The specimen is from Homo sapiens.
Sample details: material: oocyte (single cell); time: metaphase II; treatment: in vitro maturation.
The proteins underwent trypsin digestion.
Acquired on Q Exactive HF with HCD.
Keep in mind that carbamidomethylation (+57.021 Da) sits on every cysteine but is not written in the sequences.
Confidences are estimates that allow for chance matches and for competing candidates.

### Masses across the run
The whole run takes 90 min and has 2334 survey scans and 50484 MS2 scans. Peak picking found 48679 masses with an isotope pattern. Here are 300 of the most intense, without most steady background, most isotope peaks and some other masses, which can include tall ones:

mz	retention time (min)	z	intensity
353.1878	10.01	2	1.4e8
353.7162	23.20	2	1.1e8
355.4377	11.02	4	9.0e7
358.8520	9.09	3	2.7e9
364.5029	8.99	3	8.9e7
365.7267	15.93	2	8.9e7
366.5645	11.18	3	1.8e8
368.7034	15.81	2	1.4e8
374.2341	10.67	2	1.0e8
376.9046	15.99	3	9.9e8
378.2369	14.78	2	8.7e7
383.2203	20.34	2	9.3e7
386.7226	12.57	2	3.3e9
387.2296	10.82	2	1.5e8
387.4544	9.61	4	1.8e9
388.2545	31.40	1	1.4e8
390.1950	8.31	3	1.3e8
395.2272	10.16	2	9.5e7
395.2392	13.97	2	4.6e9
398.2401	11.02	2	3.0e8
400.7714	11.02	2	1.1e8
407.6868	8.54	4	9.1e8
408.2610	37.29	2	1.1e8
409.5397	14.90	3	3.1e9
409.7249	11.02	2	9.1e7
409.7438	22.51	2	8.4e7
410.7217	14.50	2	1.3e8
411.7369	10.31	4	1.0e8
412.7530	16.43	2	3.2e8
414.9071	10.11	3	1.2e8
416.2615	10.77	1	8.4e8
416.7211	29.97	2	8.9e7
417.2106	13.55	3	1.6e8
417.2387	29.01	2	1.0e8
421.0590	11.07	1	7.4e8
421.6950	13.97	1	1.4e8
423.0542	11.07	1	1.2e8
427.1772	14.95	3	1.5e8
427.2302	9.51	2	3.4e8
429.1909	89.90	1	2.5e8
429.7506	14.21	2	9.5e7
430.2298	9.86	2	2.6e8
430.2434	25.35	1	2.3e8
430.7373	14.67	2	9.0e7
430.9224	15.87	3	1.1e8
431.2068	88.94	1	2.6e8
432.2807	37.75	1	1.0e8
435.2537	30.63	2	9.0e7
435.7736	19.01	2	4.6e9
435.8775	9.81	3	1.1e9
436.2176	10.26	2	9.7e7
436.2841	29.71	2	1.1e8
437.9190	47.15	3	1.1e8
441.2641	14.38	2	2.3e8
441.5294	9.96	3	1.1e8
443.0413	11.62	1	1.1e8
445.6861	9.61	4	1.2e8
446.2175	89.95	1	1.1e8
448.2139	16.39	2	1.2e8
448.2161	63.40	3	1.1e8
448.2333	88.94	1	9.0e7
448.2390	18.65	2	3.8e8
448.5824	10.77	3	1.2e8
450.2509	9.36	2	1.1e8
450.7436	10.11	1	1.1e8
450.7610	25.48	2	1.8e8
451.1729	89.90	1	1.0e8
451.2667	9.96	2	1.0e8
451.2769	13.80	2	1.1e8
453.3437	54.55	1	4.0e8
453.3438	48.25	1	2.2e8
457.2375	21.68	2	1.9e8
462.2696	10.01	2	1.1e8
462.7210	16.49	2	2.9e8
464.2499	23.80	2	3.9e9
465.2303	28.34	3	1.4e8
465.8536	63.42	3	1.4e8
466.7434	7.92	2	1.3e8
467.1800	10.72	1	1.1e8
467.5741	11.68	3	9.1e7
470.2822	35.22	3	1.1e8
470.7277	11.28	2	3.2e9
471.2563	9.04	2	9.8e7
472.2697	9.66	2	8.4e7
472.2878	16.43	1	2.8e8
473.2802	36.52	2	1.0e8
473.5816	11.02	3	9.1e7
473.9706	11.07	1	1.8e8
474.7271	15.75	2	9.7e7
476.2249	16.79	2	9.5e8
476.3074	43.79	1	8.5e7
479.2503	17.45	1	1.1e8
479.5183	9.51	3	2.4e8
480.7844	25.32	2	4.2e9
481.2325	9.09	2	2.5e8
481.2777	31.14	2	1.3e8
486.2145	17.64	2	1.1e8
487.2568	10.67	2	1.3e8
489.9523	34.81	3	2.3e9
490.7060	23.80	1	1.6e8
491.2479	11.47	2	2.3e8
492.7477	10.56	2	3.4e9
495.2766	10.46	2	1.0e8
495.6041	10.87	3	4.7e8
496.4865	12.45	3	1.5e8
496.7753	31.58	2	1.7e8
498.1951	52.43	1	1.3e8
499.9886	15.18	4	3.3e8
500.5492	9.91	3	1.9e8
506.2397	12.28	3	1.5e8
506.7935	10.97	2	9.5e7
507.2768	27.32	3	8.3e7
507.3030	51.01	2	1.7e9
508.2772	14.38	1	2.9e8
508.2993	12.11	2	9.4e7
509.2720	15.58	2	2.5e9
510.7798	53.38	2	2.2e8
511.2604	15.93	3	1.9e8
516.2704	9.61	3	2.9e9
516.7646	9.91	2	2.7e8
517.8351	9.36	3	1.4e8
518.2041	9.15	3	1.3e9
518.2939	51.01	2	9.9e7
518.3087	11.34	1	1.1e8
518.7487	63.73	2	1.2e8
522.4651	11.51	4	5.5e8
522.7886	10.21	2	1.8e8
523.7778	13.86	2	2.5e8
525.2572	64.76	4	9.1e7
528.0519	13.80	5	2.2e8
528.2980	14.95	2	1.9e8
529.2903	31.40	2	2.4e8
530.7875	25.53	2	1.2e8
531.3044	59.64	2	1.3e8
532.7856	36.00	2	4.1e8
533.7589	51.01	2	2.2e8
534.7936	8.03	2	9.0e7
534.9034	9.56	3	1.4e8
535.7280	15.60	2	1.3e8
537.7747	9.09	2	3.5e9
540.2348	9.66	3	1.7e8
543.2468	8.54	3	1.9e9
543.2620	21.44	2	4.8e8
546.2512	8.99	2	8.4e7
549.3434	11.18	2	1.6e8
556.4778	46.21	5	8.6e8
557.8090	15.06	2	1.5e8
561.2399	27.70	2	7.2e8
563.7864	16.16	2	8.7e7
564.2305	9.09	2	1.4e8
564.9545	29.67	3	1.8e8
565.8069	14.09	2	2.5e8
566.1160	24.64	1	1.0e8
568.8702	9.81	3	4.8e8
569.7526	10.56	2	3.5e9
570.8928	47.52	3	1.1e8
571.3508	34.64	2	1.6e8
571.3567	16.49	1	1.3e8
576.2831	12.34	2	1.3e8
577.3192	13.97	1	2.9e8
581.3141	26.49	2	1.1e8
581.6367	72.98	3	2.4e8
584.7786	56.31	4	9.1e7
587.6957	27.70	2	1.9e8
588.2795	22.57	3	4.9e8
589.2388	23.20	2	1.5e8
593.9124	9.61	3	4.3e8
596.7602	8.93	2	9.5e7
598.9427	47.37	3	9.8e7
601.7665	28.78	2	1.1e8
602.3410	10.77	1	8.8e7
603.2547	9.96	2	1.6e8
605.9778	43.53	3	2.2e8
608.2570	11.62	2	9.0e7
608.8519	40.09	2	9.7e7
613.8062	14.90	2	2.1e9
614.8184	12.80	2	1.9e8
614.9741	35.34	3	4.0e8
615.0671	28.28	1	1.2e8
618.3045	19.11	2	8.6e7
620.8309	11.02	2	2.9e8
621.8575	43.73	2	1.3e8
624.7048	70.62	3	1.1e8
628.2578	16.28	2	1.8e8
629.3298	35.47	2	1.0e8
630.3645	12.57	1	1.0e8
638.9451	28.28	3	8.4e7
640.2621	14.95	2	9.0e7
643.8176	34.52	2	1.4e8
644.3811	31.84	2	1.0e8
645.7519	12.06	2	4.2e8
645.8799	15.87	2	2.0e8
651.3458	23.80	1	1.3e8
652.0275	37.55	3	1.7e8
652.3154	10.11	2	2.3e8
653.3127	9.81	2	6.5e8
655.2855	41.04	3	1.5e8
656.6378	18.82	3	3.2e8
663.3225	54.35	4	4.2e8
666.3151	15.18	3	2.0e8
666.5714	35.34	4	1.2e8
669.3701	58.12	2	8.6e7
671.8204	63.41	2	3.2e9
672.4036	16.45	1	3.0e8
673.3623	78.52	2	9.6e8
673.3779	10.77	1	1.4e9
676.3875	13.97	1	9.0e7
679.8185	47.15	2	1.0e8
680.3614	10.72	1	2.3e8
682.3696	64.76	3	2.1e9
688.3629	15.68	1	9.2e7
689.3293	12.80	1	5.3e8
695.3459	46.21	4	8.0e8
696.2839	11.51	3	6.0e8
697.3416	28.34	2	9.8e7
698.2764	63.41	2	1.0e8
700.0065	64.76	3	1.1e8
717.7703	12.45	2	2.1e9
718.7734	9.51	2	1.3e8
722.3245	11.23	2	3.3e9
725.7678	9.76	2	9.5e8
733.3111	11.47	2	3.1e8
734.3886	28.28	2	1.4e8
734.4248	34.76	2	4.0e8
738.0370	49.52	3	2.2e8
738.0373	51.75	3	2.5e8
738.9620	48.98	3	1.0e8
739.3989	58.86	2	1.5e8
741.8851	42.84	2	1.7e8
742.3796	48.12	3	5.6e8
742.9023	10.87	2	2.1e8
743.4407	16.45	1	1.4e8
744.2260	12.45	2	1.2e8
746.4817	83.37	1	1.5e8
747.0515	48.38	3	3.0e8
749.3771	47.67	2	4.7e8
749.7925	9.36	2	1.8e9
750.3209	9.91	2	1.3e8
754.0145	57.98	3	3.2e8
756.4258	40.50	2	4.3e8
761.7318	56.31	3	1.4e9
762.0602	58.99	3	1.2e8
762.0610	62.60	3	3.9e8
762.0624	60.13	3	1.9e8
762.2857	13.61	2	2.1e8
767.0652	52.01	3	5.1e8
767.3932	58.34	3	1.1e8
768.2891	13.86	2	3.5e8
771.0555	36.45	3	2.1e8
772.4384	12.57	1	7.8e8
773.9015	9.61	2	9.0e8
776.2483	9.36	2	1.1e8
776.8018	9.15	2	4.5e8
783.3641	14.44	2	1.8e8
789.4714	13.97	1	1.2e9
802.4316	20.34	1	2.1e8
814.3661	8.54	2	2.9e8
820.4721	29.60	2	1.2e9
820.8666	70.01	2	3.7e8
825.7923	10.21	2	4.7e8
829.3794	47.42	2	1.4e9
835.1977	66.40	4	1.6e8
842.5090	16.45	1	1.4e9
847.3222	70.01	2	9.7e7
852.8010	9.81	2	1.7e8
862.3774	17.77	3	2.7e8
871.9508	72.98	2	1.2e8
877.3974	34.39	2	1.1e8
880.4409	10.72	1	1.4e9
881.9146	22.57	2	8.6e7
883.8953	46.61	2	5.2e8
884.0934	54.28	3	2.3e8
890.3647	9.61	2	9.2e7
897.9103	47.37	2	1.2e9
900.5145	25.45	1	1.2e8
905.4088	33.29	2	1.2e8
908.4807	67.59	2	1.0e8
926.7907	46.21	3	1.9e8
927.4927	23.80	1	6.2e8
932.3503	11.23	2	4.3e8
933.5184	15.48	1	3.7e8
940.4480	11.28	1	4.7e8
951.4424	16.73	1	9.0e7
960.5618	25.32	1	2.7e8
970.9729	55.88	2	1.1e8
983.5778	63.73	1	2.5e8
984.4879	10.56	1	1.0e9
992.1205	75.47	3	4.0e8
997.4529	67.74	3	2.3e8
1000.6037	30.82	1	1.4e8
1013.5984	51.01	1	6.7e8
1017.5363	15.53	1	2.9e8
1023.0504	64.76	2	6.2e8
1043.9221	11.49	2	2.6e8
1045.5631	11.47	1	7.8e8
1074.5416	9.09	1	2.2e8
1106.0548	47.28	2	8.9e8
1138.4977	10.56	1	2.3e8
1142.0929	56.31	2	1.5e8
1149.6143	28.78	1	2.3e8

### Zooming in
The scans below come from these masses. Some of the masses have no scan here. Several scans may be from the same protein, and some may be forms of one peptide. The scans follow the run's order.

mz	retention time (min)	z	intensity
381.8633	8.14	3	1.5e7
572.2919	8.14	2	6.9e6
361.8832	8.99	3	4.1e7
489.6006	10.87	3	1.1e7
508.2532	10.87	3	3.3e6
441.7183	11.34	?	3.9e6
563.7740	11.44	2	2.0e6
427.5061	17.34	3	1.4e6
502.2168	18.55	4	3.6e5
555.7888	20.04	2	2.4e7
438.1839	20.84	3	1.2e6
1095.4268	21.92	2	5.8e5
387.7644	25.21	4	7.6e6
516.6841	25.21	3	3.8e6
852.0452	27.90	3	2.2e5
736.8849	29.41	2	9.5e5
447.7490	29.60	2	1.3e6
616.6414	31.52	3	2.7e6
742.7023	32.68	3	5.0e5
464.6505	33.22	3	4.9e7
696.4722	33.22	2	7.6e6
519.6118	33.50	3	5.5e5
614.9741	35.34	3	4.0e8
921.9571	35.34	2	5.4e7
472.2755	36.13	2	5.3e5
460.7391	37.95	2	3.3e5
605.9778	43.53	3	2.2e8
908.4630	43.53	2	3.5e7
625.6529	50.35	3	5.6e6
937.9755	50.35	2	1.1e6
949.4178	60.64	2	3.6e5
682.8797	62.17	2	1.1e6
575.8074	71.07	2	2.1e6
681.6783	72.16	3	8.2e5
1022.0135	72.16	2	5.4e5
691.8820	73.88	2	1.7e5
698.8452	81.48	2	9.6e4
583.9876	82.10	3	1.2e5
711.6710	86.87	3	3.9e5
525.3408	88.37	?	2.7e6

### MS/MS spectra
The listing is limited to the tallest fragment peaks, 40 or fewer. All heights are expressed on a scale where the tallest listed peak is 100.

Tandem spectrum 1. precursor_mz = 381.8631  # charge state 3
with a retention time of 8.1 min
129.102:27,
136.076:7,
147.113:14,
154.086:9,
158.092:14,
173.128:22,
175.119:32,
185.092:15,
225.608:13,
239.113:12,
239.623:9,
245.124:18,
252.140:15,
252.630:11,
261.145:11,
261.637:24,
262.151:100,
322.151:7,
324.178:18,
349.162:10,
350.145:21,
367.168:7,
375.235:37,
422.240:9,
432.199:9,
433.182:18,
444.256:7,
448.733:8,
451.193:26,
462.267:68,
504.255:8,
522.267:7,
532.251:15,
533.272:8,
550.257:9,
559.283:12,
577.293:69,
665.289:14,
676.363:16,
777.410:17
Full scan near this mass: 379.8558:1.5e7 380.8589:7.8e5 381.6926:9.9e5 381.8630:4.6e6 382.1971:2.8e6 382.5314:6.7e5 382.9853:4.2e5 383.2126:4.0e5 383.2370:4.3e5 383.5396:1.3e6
Matches:
#1 QTHTVDSLSR, probability 99%
Fragment assignments: y1 at 175.119, y2 at 262.151, y3 at 375.235, y4 at 462.267, y5 at 577.293, y6 at 676.363, y7 at 777.410, b3 at 367.168, y1-NH3 at 158.092, y2-NH3 at 245.124, y4-H2O at 444.256, y5-H2O at 559.283, y8-H2O^2+ at 448.733, b3-H2O at 349.162, b3-NH3 at 350.145, b4-NH3 at 451.193, b4-H2O^2+ at 225.608, b5-NH3 at 550.257, b6-NH3 at 665.289, int. TH at 239.113

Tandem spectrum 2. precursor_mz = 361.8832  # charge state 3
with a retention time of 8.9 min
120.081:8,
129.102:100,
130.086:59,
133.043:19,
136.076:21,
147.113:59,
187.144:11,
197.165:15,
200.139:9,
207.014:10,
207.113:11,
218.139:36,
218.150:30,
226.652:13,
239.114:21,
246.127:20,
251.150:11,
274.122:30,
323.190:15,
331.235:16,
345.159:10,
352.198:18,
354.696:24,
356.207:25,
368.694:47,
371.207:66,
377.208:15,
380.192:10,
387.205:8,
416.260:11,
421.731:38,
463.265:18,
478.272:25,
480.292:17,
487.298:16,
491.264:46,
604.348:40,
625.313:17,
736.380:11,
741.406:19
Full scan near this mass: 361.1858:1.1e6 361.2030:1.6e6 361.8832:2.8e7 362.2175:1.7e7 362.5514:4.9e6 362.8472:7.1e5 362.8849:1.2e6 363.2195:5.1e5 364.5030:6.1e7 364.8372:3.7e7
Matches:
#1 KLTHLCLAK, probability 99%
Fragment assignments: y1 at 147.113, y2 at 218.150, y3 at 331.235, y4 at 491.264, y5 at 604.348, y6 at 741.406, y6^2+ at 371.207, y7^2+ at 421.731, y8^2+ at 478.272, b4 at 480.292, b6^2+ at 377.208, y1-H2O at 129.102, y1-NH3 at 130.086, y2-H2O at 200.139, b4-NH3 at 463.265, b6-NH3 at 736.380, b6-NH3^2+ at 368.694, precursor-NH3^3+ at 356.207, int. TH at 239.114, int. LC-CO at 246.127, int. HL at 251.150, int. LC at 274.122, int. CLA at 345.159, int. LTH at 352.198, int. LCL at 387.205, Imm-C(cam) at 133.043

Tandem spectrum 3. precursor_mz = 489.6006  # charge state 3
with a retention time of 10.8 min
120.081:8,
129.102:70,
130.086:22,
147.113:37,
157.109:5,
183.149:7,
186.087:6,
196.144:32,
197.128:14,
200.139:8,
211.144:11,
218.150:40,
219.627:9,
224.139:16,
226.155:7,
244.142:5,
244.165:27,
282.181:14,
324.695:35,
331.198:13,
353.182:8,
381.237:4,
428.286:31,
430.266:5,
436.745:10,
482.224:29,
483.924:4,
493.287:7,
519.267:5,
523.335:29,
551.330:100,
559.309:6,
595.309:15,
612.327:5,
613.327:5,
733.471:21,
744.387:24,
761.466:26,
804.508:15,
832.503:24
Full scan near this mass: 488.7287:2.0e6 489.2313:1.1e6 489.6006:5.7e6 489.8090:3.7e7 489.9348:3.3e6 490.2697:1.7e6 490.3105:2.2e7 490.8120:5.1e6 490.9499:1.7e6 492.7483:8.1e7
Matches:
#1 QIE[Dehydrated]ELKGQEVSPK, probability 50%
#2 QIEE[Dehydrated]LKGQEVSPK, probability 40%
Fragment assignments for the leading candidate: y1 at 147.113, y2 at 244.165, y3 at 331.198, y4 at 430.266, y5 at 559.309, y7 at 744.387, y8^2+ at 436.745, y9^2+ at 493.287, y11^2+ at 613.327, b3 at 353.182, b4 at 482.224, b5 at 595.309, b9^2+ at 519.267, y1-H2O at 129.102, y1-NH3 at 130.086, y2-H2O at 226.155, b2-H2O at 224.139, precursor-NH3^3+ at 483.924

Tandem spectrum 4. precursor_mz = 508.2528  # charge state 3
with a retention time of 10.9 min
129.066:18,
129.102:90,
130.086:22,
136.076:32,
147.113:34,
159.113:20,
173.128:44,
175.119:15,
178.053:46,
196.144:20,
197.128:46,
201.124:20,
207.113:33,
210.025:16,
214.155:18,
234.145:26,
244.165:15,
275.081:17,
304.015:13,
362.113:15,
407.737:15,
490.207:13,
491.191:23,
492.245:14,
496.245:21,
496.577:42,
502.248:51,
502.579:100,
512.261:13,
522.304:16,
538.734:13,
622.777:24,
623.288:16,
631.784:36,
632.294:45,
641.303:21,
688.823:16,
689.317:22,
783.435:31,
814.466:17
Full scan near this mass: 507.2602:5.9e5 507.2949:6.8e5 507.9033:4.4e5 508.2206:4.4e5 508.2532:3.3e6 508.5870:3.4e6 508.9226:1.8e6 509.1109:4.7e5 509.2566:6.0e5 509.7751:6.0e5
Matches:
#1 QIEELKGQEVSPK and a calcium ion in place of two protons (+37.947 Da), position not fixed by the fragments, probability 40%
Fragment assignments: y1 at 147.113, y2 at 244.165, y9^2+ at 512.261, y11^2+ at 641.303, b12^2+ at 688.823, y1-H2O at 129.102, y1-NH3 at 130.086, y11-H2O^2+ at 632.294, b9-NH3^2+ at 538.734, b11-NH3^2+ at 631.784, a2 at 214.155, precursor-H2O^3+ at 502.248, precursor-NH3^3+ at 502.579

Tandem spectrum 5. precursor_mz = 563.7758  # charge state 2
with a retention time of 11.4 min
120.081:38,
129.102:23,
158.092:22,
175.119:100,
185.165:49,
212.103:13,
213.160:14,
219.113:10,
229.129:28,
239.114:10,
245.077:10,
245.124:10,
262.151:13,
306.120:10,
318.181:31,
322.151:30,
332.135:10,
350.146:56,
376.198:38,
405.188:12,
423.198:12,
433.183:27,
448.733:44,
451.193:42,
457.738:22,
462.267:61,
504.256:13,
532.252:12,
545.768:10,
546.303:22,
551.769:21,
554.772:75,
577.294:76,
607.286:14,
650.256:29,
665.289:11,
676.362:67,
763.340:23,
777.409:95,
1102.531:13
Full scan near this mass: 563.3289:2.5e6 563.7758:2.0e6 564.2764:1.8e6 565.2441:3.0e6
Compared with scan 1, the neutral mass is about 17.03 Da lighter. Shared peaks include scan 1's y1, y2, y4, y5, y6 and y7. Shifted by that mass: scan 1's b3 to 350.146.
Matches:
#1 [Gln->pyro-Glu]-QTHTVDSLSR, probability 90%
Fragment assignments: y1 at 175.119, y2 at 262.151, y4 at 462.267, y5 at 577.294, y6 at 676.362, y7 at 777.409, y8^2+ at 457.738, b3 at 350.146, b4 at 451.193, b6 at 665.289, y1-NH3 at 158.092, y2-NH3 at 245.124, y8-H2O^2+ at 448.733, b3-H2O at 332.135, b4-H2O at 433.183, b5-H2O at 532.252, a3 at 322.151, a4 at 423.198, precursor-H2O^2+ at 554.772, int. TH at 239.114

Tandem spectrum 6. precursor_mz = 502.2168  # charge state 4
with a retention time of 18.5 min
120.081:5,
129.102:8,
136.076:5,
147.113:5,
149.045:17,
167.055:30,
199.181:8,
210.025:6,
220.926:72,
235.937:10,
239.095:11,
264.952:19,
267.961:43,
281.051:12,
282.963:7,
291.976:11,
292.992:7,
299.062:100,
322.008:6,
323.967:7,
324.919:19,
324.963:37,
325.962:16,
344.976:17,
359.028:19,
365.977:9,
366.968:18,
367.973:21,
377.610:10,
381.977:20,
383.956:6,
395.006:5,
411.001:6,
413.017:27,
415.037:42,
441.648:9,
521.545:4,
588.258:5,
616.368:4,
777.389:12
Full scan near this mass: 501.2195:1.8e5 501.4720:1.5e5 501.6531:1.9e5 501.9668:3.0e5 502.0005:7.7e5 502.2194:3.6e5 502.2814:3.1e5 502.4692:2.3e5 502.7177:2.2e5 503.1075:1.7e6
Matches: no reliable match

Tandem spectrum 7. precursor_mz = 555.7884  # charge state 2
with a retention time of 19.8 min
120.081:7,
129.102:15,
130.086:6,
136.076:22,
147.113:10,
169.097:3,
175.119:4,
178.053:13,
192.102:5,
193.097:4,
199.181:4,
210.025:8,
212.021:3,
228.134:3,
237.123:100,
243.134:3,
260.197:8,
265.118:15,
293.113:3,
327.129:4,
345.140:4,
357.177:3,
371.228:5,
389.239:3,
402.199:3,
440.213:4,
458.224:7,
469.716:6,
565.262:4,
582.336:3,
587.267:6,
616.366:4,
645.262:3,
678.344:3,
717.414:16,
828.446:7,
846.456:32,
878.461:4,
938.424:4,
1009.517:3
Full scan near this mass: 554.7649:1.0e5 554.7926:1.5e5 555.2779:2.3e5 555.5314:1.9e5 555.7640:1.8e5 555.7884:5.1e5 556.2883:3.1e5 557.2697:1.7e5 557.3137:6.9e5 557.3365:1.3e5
Matches:
#1 TYETNLEIK, probability 99%
Fragment assignments: y1 at 147.113, y2 at 260.197, y3 at 389.239, y5 at 616.366, y6 at 717.414, y7 at 846.456, y8 at 1009.517, b2 at 265.118, y1-H2O at 129.102, y1-NH3 at 130.086, y3-H2O at 371.228, y7-H2O at 828.446, a2 at 237.123, int. NL at 228.134, int. LE at 243.134, int. YE at 293.113, int. ETN-H2O at 327.129, int. ETN at 345.140, int. NLE at 357.177, int. ETNL at 458.224, Imm-Y at 136.076

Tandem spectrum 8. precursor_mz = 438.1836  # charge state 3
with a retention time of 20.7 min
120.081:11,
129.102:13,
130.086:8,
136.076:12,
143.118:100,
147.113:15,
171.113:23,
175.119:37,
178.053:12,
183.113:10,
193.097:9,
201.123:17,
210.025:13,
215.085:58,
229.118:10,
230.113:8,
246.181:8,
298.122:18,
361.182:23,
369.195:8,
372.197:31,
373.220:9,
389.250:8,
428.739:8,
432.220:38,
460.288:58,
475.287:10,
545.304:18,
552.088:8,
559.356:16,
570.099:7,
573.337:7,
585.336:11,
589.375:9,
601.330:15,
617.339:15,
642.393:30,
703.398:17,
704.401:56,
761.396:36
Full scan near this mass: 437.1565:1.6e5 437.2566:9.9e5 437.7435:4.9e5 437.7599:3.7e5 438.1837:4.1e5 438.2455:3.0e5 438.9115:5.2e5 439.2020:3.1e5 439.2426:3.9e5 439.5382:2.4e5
Matches:
#1 NDASEVVLAGER with an iron(III) ion in place of three protons (+52.911 Da) (unlocalised), probability 40%
Fragment assignments: y1 at 175.119, y3 at 361.182, y4 at 432.220, y5 at 545.304, b5 at 570.099, b5-H2O at 552.088

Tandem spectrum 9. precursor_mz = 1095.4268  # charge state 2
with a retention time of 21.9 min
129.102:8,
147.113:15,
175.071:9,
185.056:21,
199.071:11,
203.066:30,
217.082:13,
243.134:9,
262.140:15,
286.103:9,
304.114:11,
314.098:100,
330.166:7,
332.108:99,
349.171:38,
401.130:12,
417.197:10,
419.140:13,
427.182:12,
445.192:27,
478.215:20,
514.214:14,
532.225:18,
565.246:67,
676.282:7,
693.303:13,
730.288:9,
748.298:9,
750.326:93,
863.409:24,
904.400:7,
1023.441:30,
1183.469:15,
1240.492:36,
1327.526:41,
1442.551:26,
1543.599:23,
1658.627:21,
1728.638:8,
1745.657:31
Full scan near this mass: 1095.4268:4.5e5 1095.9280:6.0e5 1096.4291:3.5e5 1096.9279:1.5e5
Matches:
#1 DSELSDTDSGCCLGQSESDK, probability 99%
Fragment assignments: y1 at 147.113, y2 at 262.140, y3 at 349.171, y4 at 478.215, y5 at 565.246, y6 at 693.303, y7 at 750.326, y8 at 863.409, y9 at 1023.441, y10 at 1183.469, y11 at 1240.492, y12 at 1327.526, y13 at 1442.551, y14 at 1543.599, y15 at 1658.627, y16 at 1745.657, b2 at 203.066, b3 at 332.108, b4 at 445.192, b5 at 532.225, b7 at 748.298, y1-H2O at 129.102, y6-NH3 at 676.282, y16-NH3 at 1728.638, b2-H2O at 185.056, b3-H2O at 314.098, b4-H2O at 427.182, b5-H2O at 514.214, b7-H2O at 730.288, a2 at 175.071, a3 at 304.114, a4 at 417.197, int. SE-H2O at 199.071, int. SE at 217.082, int. EL at 243.134, int. SEL at 330.166, int. SDTD at 419.140

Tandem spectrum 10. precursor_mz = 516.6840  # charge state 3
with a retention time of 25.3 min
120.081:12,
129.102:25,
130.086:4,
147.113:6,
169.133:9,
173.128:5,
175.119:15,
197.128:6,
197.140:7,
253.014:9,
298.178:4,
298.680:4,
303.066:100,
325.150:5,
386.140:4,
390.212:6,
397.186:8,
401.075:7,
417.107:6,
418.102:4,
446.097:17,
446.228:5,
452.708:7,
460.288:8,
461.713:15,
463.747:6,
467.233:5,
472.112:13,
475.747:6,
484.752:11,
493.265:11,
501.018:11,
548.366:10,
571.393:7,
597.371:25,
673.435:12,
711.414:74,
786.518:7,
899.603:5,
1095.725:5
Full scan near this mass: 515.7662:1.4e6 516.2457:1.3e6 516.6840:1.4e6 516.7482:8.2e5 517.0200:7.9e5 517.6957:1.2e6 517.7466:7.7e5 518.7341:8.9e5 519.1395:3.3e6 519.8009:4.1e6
Matches:
#1 KKPVPVLLGSLLKR, probability 90%
Fragment assignments: y1 at 175.119, y6 at 673.435, y7 at 786.518, y8 at 899.603, y10 at 1095.725, y10^2+ at 548.366, b2^2+ at 129.102

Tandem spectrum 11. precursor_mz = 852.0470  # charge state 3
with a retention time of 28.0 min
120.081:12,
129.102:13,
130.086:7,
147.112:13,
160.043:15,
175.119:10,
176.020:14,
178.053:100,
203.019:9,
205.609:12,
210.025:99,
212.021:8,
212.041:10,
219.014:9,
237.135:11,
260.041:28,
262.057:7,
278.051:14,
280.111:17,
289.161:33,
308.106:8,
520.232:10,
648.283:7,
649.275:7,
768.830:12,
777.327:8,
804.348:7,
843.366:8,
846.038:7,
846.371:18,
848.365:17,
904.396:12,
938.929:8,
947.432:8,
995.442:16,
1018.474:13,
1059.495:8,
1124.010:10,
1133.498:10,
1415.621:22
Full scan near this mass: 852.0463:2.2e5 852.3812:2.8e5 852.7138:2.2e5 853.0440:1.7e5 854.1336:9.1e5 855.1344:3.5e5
Matches:
#1 CFEKNEAIQAAHDAVAQEGQCR with a sodium ion in place of a proton (+21.982 Da) (unlocalised), probability 90%
Fragment assignments: y1 at 175.119, y4 at 520.232, y5 at 649.275, y6 at 777.327, y7 at 848.365, y8 at 947.432, y9 at 1018.474, y10 at 1133.498, y18^2+ at 995.442, y19^2+ at 1059.495, y20^2+ at 1124.010, b2 at 308.106, b13^2+ at 768.830, b14^2+ at 804.348, a2 at 280.111, precursor-H2O^3+ at 846.038, precursor-NH3^3+ at 846.371, Imm-F at 120.081

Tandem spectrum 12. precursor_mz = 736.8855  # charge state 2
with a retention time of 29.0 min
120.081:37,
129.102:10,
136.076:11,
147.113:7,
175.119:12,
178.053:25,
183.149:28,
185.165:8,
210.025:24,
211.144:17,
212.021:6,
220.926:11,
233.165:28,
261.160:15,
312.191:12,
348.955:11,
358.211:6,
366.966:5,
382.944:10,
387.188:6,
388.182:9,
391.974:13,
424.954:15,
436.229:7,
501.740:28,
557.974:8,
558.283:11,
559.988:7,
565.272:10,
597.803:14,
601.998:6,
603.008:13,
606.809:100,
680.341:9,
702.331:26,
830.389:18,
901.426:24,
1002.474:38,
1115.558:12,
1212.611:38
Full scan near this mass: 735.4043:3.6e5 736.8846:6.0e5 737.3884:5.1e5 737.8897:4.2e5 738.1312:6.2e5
Matches:
#1 LFPLTAQHENFR, probability 99%
Fragment assignments: y1 at 175.119, y3 at 436.229, y4 at 565.272, y5 at 702.331, y6 at 830.389, y7 at 901.426, y8 at 1002.474, y8^2+ at 501.740, y9 at 1115.558, y9^2+ at 558.283, y10 at 1212.611, y10^2+ at 606.809, y11^2+ at 680.341, b2 at 261.160, b3 at 358.211, y10-H2O^2+ at 597.803, a2 at 233.165, int. PL-CO at 183.149, int. PL at 211.144, int. PLT at 312.191, Imm-F at 120.081

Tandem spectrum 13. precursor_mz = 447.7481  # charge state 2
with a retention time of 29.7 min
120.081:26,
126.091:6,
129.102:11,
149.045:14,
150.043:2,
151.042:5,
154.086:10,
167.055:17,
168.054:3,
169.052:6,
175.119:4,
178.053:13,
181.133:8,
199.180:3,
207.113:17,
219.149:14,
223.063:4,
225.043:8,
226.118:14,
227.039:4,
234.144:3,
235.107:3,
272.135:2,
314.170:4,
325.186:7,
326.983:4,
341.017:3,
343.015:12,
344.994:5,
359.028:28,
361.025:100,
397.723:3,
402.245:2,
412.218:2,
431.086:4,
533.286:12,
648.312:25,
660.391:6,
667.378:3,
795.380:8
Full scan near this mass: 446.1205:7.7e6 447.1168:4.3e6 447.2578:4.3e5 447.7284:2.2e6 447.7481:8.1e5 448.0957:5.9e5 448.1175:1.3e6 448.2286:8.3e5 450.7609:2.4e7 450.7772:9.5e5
Matches: no reliable match

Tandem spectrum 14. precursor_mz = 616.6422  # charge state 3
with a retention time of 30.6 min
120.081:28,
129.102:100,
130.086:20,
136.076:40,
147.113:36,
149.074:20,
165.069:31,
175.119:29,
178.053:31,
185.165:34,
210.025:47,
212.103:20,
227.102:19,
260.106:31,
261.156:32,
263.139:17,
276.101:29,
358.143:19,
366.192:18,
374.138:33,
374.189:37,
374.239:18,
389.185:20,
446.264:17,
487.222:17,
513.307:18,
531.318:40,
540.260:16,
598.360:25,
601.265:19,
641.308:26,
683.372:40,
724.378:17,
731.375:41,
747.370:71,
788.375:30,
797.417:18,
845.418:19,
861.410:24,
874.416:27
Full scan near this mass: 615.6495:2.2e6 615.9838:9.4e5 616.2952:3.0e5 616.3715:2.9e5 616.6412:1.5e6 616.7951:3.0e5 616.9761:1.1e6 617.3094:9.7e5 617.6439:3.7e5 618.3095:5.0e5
Matches:
#1 M[Oxidation]QLKPMEINPEM[Oxidation]LNK, probability 80%
#2 MQLKPM[Oxidation]EINPEM[Oxidation]LNK, probability 15%
Fragment assignments for the leading candidate: y1 at 147.113, y2 at 261.156, y3 at 374.239, y6 at 747.370, y6^2+ at 374.189, y7 at 861.410, b2 at 276.101, b3 at 389.185, b7 at 874.416, y1-H2O at 129.102, y1-NH3 at 130.086, y6-CH4SO at 683.372, y7-CH4SO at 797.417, b2-CH4SO at 212.103, int. PME at 358.143, int. PEM[Oxidation] at 374.138, int. PEM[Oxidation]L at 487.222, int. PEM[Oxidation]LN at 601.265

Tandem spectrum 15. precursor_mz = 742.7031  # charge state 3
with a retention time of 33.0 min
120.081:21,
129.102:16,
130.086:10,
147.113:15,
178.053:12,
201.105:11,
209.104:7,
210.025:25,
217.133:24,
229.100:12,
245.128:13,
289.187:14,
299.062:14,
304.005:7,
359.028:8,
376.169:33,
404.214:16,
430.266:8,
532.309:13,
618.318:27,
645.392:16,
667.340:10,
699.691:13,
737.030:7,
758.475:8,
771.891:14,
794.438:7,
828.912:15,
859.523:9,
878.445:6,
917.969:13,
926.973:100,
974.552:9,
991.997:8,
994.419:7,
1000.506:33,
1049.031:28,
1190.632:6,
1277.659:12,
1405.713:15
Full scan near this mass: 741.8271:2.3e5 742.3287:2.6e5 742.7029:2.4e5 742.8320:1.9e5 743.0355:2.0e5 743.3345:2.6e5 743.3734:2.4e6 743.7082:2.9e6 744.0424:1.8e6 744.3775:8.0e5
Matches: no peptide assigned

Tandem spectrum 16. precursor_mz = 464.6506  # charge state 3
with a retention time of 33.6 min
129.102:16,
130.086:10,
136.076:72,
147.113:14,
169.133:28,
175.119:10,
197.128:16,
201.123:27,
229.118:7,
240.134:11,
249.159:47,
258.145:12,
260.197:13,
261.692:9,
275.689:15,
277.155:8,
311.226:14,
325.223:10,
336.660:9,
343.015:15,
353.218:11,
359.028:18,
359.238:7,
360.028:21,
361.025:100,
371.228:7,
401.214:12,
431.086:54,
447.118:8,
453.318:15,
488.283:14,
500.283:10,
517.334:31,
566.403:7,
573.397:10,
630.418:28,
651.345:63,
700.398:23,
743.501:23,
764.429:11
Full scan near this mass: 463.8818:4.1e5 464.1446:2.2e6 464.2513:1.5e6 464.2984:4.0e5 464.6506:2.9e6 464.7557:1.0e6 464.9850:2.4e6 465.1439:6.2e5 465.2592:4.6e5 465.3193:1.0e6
Relative to scan 10, the neutral mass is about 156.10 Da lighter. The peaks in common include that scan's b2^2+. Moved by the same mass: that scan's y6 to 517.334 (y5 here), y7 to 630.418 (y6 here), y8 to 743.501 (y7 here).
Matches:
#1 KKPVPVLLGSLLK, probability 99%
Fragment assignments: y1 at 147.113, y2 at 260.197, y5 at 517.334, y6 at 630.418, y7 at 743.501, b2^2+ at 129.102, b4 at 453.318, b5^2+ at 275.689, b6^2+ at 325.223, y1-NH3 at 130.086, int. LGS-H2O at 240.134, int. LGS at 258.145, int. LLGS at 371.228
Further peaks fit a co-eluting peptide: YLYEIAR [z=2] - y1 at 175.119, b2 at 277.155, y3 at 359.238, y4 at 488.283, y5 at 651.345, y6 at 764.429

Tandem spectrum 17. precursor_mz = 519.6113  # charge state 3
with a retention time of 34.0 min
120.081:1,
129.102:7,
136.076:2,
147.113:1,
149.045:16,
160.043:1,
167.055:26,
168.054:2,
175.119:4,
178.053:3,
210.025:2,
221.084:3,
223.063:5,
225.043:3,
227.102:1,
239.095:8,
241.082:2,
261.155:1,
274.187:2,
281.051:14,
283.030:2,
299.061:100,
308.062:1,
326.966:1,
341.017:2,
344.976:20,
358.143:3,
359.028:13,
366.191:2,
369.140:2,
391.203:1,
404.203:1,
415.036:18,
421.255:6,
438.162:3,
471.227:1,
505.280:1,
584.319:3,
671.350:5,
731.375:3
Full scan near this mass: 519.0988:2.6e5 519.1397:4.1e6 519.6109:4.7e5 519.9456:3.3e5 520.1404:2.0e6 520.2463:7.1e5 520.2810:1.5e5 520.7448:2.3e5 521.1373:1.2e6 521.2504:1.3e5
Matches:
#1 LKPMEINPEMLNK, probability 75%
Fragment assignments: y1 at 147.113, y2 at 261.155, y4 at 505.280, y6 at 731.375, y6^2+ at 366.191, y1-H2O at 129.102

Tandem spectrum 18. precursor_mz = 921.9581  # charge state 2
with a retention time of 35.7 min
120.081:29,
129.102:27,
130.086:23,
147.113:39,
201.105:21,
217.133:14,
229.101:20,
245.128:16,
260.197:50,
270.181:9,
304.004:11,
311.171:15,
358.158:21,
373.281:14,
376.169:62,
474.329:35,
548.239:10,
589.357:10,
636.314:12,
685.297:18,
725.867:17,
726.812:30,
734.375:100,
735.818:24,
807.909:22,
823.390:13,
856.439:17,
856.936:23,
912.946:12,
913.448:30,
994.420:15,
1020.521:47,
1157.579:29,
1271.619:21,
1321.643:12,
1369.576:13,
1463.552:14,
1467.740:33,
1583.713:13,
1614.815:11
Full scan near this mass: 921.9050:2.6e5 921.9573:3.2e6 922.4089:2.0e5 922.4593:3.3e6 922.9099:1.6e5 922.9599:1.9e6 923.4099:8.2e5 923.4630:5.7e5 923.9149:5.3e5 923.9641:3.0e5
Matches:
#1 MPFPVNHGASSEDTLLK, probability 99%
Fragment assignments: y1 at 147.113, y2 at 260.197, y3 at 373.281, y4 at 474.329, y5 at 589.357, y10 at 1020.521, y11 at 1157.579, y12 at 1271.619, y12^2+ at 636.314, y14 at 1467.740, y14^2+ at 734.375, y15 at 1614.815, y15^2+ at 807.909, y16^2+ at 856.439, b2 at 229.101, b3 at 376.169, b7 at 823.390, b13 at 1369.576, b13^2+ at 685.297, b14^2+ at 735.818, b15 at 1583.713, y1-H2O at 129.102, y1-NH3 at 130.086, y14-NH3^2+ at 725.867, b3-H2O at 358.158, b14-H2O^2+ at 726.812, a2 at 201.105, precursor-H2O^2+ at 912.946, precursor-NH3^2+ at 913.448, int. PF-CO at 217.133, int. PF at 245.128, int. PVN at 311.171, Imm-F at 120.081, y16^2+ isotope at 856.936

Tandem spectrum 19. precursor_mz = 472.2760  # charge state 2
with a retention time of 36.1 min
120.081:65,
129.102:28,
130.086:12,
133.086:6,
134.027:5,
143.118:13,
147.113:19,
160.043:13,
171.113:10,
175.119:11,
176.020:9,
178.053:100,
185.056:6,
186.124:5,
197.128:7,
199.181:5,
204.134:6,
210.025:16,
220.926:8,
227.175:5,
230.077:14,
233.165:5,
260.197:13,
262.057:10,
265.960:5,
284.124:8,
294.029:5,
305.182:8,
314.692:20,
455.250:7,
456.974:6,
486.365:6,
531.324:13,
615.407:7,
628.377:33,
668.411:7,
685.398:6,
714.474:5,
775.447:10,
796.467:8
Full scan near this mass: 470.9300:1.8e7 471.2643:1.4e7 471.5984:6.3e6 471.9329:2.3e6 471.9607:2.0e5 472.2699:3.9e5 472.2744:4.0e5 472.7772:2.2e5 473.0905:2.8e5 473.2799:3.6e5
Matches:
#1 DNVELILK, probability 90%
Fragment assignments: y1 at 147.113, y2 at 260.197, y4 at 486.365, y5 at 615.407, y6 at 714.474, b2 at 230.077, y1-H2O at 129.102, y1-NH3 at 130.086

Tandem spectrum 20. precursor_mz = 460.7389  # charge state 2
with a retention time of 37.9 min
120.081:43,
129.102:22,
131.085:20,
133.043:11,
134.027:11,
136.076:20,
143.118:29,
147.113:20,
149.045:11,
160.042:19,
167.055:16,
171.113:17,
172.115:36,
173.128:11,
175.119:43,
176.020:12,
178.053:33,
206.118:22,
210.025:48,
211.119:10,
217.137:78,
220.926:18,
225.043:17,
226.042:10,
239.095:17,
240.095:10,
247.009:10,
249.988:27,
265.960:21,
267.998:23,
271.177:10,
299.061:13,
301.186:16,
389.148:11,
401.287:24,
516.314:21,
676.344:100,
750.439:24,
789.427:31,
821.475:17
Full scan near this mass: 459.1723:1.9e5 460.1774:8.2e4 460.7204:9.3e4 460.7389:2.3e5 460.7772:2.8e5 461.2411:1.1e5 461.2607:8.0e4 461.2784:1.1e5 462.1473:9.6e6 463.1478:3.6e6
Matches:
#1 MLCDLLR, probability 99%
Fragment assignments: y1 at 175.119, y3 at 401.287, y4 at 516.314, y5 at 676.344, y6 at 789.427, y2-NH3 at 271.177, a2 at 217.137, int. LCD at 389.148, Imm-C(cam) at 133.043

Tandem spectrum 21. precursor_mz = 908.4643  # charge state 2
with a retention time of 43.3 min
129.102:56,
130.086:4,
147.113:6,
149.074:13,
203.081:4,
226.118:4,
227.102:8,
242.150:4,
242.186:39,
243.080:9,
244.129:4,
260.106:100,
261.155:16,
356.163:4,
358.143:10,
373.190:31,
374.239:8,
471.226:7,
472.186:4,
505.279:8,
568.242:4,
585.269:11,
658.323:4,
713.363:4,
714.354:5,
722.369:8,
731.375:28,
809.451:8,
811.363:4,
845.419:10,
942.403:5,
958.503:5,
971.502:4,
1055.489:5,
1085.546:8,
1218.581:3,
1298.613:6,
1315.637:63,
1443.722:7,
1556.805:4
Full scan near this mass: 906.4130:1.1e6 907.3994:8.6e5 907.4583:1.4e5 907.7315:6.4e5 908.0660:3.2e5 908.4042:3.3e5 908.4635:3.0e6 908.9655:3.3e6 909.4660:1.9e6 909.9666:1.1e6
Matches:
#1 MQLKPMEINPEMLNK, probability 99%
Fragment assignments: y1 at 147.113, y2 at 261.155, y3 at 374.239, y4 at 505.279, y6 at 731.375, y7 at 845.419, y8 at 958.503, y10 at 1218.581, y11 at 1315.637, y11^2+ at 658.323, y12 at 1443.722, y12^2+ at 722.369, y13 at 1556.805, b2 at 260.106, b3 at 373.190, b8 at 971.502, b9 at 1085.546, y1-H2O at 129.102, y1-NH3 at 130.086, y2-NH3 at 244.129, y6-H2O at 713.363, y6-NH3 at 714.354, y11-NH3 at 1298.613, b2-NH3 at 243.080, b3-NH3 at 356.163, int. PE at 227.102, int. QL at 242.150, int. LK at 242.186, int. PME at 358.143, int. PMEI at 471.226, int. NPEM at 472.186, int. PMEIN at 585.269

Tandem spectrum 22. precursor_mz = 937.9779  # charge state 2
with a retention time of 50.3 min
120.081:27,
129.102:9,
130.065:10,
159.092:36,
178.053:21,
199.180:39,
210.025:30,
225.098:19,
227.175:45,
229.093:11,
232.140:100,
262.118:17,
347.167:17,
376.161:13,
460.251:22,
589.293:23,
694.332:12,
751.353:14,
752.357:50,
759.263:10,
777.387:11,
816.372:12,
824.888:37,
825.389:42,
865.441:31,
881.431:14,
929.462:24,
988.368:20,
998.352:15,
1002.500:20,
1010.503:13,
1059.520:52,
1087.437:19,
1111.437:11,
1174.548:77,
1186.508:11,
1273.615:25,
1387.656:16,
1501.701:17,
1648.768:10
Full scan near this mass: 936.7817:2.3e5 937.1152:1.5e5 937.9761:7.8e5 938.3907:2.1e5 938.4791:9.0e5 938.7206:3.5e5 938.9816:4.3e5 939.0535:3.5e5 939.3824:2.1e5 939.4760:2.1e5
Matches:
#1 ILFNNVDGHLYELDGR, probability 99%
Fragment assignments: y2 at 232.140, y3 at 347.167, y4 at 460.251, y5 at 589.293, y6 at 752.357, y7 at 865.441, y8 at 1002.500, y9 at 1059.520, y10 at 1174.548, y11 at 1273.615, y12 at 1387.656, y12^2+ at 694.332, y13 at 1501.701, y13^2+ at 751.353, y14 at 1648.768, y14^2+ at 824.888, y15^2+ at 881.431, b2 at 227.175, b9 at 1010.503, y14-NH3^2+ at 816.372, a2 at 199.180, precursor-NH3^2+ at 929.462, int. NN at 229.093, int. FN at 262.118, int. FNN at 376.161, Imm-F at 120.081, y14^2+ isotope at 825.389

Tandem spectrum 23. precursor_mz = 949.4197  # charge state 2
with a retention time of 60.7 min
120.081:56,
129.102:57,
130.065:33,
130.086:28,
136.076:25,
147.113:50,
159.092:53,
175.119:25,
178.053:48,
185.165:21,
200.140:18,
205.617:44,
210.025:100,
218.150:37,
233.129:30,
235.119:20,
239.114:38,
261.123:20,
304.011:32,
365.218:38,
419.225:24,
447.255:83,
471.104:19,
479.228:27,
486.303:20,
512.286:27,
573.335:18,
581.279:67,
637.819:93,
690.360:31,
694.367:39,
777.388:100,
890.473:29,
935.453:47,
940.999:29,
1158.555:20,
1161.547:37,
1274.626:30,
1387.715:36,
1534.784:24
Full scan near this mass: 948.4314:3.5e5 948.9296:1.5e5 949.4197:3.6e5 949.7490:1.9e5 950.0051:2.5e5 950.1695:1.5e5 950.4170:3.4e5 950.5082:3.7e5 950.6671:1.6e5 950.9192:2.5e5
Matches:
#1 CM[Oxidation]LDWTDCNLSPTLR, probability 60%
Fragment assignments: y1 at 175.119, y4 at 486.303, y5 at 573.335, y10-H2O at 1158.555, Imm-W at 159.092

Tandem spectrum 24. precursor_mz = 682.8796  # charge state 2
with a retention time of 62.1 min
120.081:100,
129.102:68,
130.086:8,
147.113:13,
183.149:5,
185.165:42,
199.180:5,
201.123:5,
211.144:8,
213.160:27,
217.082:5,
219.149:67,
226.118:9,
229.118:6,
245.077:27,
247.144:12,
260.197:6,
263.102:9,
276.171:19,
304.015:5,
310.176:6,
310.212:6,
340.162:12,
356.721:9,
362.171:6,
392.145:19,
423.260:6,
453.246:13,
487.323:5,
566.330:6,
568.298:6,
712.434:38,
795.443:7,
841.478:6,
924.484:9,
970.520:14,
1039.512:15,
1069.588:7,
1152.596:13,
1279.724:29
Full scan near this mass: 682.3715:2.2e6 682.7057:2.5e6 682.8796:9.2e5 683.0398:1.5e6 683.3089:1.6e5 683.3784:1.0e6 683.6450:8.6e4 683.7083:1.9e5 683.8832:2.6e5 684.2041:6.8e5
Matches:
#1 VLLDEGAMLLYK, probability 99%
Fragment assignments: y1 at 147.113, y2 at 310.176, y3 at 423.260, y7 at 795.443, y8 at 924.484, y9 at 1039.512, y10 at 1152.596, b2 at 213.160, y1-H2O at 129.102, y1-NH3 at 130.086, a2 at 185.165

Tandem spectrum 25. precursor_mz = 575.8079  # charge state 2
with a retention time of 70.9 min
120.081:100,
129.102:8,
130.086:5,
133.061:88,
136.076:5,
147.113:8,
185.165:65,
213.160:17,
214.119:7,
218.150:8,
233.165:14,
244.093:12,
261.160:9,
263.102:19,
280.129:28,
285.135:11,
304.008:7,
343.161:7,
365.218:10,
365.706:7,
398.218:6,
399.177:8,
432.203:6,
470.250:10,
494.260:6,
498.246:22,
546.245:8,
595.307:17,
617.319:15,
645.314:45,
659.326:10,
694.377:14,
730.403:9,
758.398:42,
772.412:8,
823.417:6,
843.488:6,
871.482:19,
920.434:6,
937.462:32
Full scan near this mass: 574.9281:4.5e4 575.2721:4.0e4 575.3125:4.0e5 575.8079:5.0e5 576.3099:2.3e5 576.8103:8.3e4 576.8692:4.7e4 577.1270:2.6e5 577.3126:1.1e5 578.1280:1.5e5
Matches:
#1 VNFHFILFN, probability 95%
Fragment assignments: y1 at 133.061, y2 at 280.129, b2 at 214.119, b4 at 498.246, b5 at 645.314, b6 at 758.398, b7 at 871.482, y2-NH3 at 263.102, a4 at 470.250, a5 at 617.319, a6 at 730.403, a7 at 843.488, int. FI-CO at 233.165, int. FI at 261.160, int. FH at 285.135, int. HFI at 398.218, int. NFH at 399.177, int. FHF at 432.203, int. NFHF at 546.245, Imm-F at 120.081

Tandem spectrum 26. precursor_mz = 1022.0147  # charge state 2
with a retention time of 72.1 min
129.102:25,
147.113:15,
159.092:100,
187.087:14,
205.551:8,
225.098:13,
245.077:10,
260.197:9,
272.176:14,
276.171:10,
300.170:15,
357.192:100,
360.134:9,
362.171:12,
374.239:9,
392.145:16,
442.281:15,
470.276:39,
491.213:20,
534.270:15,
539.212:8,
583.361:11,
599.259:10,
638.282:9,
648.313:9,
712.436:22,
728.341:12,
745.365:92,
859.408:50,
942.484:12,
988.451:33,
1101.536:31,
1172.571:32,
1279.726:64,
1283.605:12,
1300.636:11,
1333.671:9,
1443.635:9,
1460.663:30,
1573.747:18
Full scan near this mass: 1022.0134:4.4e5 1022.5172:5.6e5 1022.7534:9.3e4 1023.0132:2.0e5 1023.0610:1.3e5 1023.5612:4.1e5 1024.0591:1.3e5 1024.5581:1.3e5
Matches:
#1 GLWILCQALENPNCNLK, probability 99%
Fragment assignments: y1 at 147.113, y2 at 260.197, y3 at 374.239, y4 at 534.270, y5 at 648.313, y6 at 745.365, y7 at 859.408, y8 at 988.451, y9 at 1101.536, y10 at 1172.571, y11 at 1300.636, y12 at 1460.663, y13 at 1573.747, b3 at 357.192, b4 at 470.276, b5 at 583.361, b8 at 942.484, y1-H2O at 129.102, y6-NH3 at 728.341, y11-NH3 at 1283.605, y12-NH3 at 1443.635, a4 at 442.281, int. LW-CO at 272.176, int. LW at 300.170, int. CQA at 360.134, int. PNCNL at 599.259, Imm-W at 159.092

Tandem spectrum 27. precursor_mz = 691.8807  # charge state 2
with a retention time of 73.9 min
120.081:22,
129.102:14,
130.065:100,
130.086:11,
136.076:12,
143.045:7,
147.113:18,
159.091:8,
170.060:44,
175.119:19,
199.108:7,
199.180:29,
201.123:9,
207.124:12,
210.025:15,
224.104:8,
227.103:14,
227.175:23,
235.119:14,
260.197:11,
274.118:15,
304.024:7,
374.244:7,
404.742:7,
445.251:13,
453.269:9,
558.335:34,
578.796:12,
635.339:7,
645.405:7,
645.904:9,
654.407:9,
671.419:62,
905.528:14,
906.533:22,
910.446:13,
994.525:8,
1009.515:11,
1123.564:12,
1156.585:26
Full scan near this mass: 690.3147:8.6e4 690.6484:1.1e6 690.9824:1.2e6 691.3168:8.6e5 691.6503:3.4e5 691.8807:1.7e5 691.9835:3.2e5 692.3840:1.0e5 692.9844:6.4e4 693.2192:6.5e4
Matches:
#1 ILFVVDGLDELK + a sodium ion in place of a proton (+21.982 Da) (site open), probability 90%
Fragment assignments: y1 at 147.113, y2 at 260.197, y8 at 910.446, y9 at 1009.515, y10 at 1156.585, y10^2+ at 578.796, y11^2+ at 635.339, b2 at 227.175, b3 at 374.244, b9 at 994.525, b10 at 1123.564, y1-H2O at 129.102, y1-NH3 at 130.086, a2 at 199.180, Imm-F at 120.081

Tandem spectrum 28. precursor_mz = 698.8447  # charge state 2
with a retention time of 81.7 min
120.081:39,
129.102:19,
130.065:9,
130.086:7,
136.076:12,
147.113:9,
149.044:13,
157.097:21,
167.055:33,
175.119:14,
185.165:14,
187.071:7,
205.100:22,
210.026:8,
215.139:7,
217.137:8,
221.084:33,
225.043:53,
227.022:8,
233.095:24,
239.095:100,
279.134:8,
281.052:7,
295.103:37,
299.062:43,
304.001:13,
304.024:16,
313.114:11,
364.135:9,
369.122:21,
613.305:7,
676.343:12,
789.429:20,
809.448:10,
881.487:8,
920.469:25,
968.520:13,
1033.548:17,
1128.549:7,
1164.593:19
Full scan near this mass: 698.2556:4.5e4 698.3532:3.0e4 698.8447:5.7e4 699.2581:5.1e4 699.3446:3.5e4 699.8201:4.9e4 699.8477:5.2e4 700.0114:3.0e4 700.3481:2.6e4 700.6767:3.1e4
Against scan 20, this peptide measures about 476.21 Da heavier. The peaks in common include that scan's y1, y5 and y6.
Matches:
#1 TMMLMLCDLLR, probability 99%
Fragment assignments: y1 at 175.119, y5 at 676.343, y6 at 789.429, y7 at 920.469, y8 at 1033.548, y9 at 1164.593, b2 at 233.095, b3 at 364.135, a2 at 205.100

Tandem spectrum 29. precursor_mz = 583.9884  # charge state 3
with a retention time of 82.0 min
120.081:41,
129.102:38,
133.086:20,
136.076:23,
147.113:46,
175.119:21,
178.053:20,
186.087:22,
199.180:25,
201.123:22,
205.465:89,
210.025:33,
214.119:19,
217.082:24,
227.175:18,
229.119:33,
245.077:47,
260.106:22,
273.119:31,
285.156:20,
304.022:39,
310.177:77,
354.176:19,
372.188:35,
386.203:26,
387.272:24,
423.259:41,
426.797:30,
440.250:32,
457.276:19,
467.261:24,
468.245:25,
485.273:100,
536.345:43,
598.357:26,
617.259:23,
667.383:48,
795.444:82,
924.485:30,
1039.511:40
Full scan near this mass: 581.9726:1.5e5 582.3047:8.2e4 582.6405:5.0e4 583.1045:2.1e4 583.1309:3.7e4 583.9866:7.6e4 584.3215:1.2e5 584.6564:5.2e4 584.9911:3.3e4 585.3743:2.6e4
Relative to scan 24, the neutral mass is about 385.20 Da heavier. Recurring here: scan 24's y1, y2, y3, y7, y8 and y9. Shifted by that mass: that scan's b2 to 598.357 (b6 here).
Matches:
#1 LSANVLLDEGAMLLYK, probability 99%
Fragment assignments: y1 at 147.113, y2 at 310.177, y3 at 423.259, y4 at 536.345, y5 at 667.383, y7 at 795.444, y8 at 924.485, y9 at 1039.511, b2 at 201.123, b4 at 386.203, b5 at 485.273, b6 at 598.357, y1-H2O at 129.102, b5-H2O at 467.261, b5-NH3 at 468.245, a5 at 457.276, int. AN at 186.087, int. LL-CO at 199.180, int. NV at 214.119, int. DE-CO at 217.082, int. LL at 227.175, int. LD at 229.119, int. DE at 245.077, int. GAM at 260.106, int. SAN at 273.119, int. ANV at 285.156, int. SANV at 372.188, Imm-Y at 136.076

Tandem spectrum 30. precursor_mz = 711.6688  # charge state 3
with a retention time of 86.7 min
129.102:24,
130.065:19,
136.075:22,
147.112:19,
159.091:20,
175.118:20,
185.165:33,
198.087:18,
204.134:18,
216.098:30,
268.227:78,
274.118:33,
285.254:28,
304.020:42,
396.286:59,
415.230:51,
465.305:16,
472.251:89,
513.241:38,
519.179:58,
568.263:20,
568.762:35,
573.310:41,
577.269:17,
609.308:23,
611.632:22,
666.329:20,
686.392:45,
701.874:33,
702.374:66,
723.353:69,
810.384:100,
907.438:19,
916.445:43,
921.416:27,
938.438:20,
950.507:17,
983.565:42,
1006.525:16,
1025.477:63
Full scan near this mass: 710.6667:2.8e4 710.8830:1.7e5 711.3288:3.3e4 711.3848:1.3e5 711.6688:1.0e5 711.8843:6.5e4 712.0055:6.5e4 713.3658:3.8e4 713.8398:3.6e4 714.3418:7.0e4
Matches:
#1 DWPELQDDIPSILAQAQR with a calcium ion in place of two protons (+37.947 Da) (unlocalised), probability 40%
Fragment assignments: y1 at 175.118, y5 at 573.310, y6 at 686.392, y9 at 983.565, y16^2+ at 916.445, y16-H2O^2+ at 907.438, a2 at 274.118, Imm-W at 159.091

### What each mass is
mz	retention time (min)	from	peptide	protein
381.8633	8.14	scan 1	QTHTVDSLSR	UHRF1
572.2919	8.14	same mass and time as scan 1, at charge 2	QTHTVDSLSR	UHRF1
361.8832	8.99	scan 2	KLTHLCLAK	NLRP7
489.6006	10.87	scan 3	QIE[Dehydrated]ELKGQEVSPK (site uncertain)	UCHL1
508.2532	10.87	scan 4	QIEELKGQEVSPK with a calcium ion in place of two protons (+37.947 Da); the site is not settled (only a guess)	UCHL1, if the peptide is right
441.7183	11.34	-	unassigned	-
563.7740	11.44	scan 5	[Gln->pyro-Glu]-QTHTVDSLSR	UHRF1
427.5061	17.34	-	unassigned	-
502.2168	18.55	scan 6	unassigned	-
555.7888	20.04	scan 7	TYETNLEIK	NLRP7
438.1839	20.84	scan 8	NDASEVVLAGER with an iron(III) ion in place of three protons (+52.911 Da) (unlocalised) (only a guess)	UHRF1, if the peptide is right
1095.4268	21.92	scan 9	DSELSDTDSGCCLGQSESDK	UHRF1
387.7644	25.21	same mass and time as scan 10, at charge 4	KKPVPVLLGSLLKR	NLRP7
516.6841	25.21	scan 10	KKPVPVLLGSLLKR	NLRP7
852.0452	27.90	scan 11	CFEKNEAIQAAHDAVAQEGQCR and a sodium ion in place of a proton (+21.982 Da), position not fixed by the fragments	UCHL1
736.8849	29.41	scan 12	LFPLTAQHENFR	UCHL1
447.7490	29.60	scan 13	unassigned	-
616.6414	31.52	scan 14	M[Oxidation]QLKPMEINPEM[Oxidation]LNK (site uncertain)	UCHL1
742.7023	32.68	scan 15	unassigned	-
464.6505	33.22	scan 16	KKPVPVLLGSLLK	NLRP7
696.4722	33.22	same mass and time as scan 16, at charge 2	KKPVPVLLGSLLK	NLRP7
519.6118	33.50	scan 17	LKPMEINPEMLNK (uncertain)	UCHL1, if the peptide is right
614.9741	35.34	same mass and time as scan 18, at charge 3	MPFPVNHGASSEDTLLK	UCHL1
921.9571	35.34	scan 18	MPFPVNHGASSEDTLLK	UCHL1
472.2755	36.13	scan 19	DNVELILK	GIT2
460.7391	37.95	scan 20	MLCDLLR	NLRP7
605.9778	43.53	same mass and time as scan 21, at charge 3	MQLKPMEINPEMLNK	UCHL1
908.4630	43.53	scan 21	MQLKPMEINPEMLNK	UCHL1
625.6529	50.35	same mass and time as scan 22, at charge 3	ILFNNVDGHLYELDGR	UCHL1
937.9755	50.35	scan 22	ILFNNVDGHLYELDGR	UCHL1
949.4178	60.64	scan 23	CM[Oxidation]LDWTDCNLSPTLR (uncertain)	NLRP7, if the peptide is right
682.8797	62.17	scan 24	VLLDEGAMLLYK	NLRP7
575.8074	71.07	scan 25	VNFHFILFN	UCHL1
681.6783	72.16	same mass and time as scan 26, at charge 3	GLWILCQALENPNCNLK	NLRP7
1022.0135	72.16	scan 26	GLWILCQALENPNCNLK	NLRP7
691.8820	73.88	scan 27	ILFVVDGLDELK, carrying a sodium ion in place of a proton (+21.982 Da) at an undetermined site	NLRP7
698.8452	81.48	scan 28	TMMLMLCDLLR	NLRP7
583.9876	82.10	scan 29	LSANVLLDEGAMLLYK	NLRP7
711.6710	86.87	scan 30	DWPELQDDIPSILAQAQR and a calcium ion in place of two protons (+37.947 Da), position not fixed by the fragments (only a guess)	NLRP7, if the peptide is right
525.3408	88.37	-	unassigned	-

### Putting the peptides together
- Scans 1, 5 and 9: 2 peptides of E3 ubiquitin-protein ligase UHRF1 (UHRF1, Q96T88). These scans cover residues 12-21 and 87-106 of its 793 residues. Scan 8 may belong here too.
- Scans 2, 7, 10, 16, 20, 24, 26, 27, 28 and 29: 10 peptides of NACHT, LRR and PYD domains-containing protein 7 (NLRP7, Q8WX94). These scans cover residues 248-259, 276-289, 747-757, 796-811, 847-855, 918-934 and 940-948 of its 980 residues. Scans 23 and 30 may belong here too.
- Scans 3, 11, 12, 14, 18, 21, 22 and 25: 7 peptides of Ubiquitin carboxyl-terminal hydrolase isozyme L1 (UCHL1, P09936). These scans cover residues 1-15, 52-63, 66-78, 132-153 and 158-195 of its 223 residues. Scans 4 and 17 may belong here too.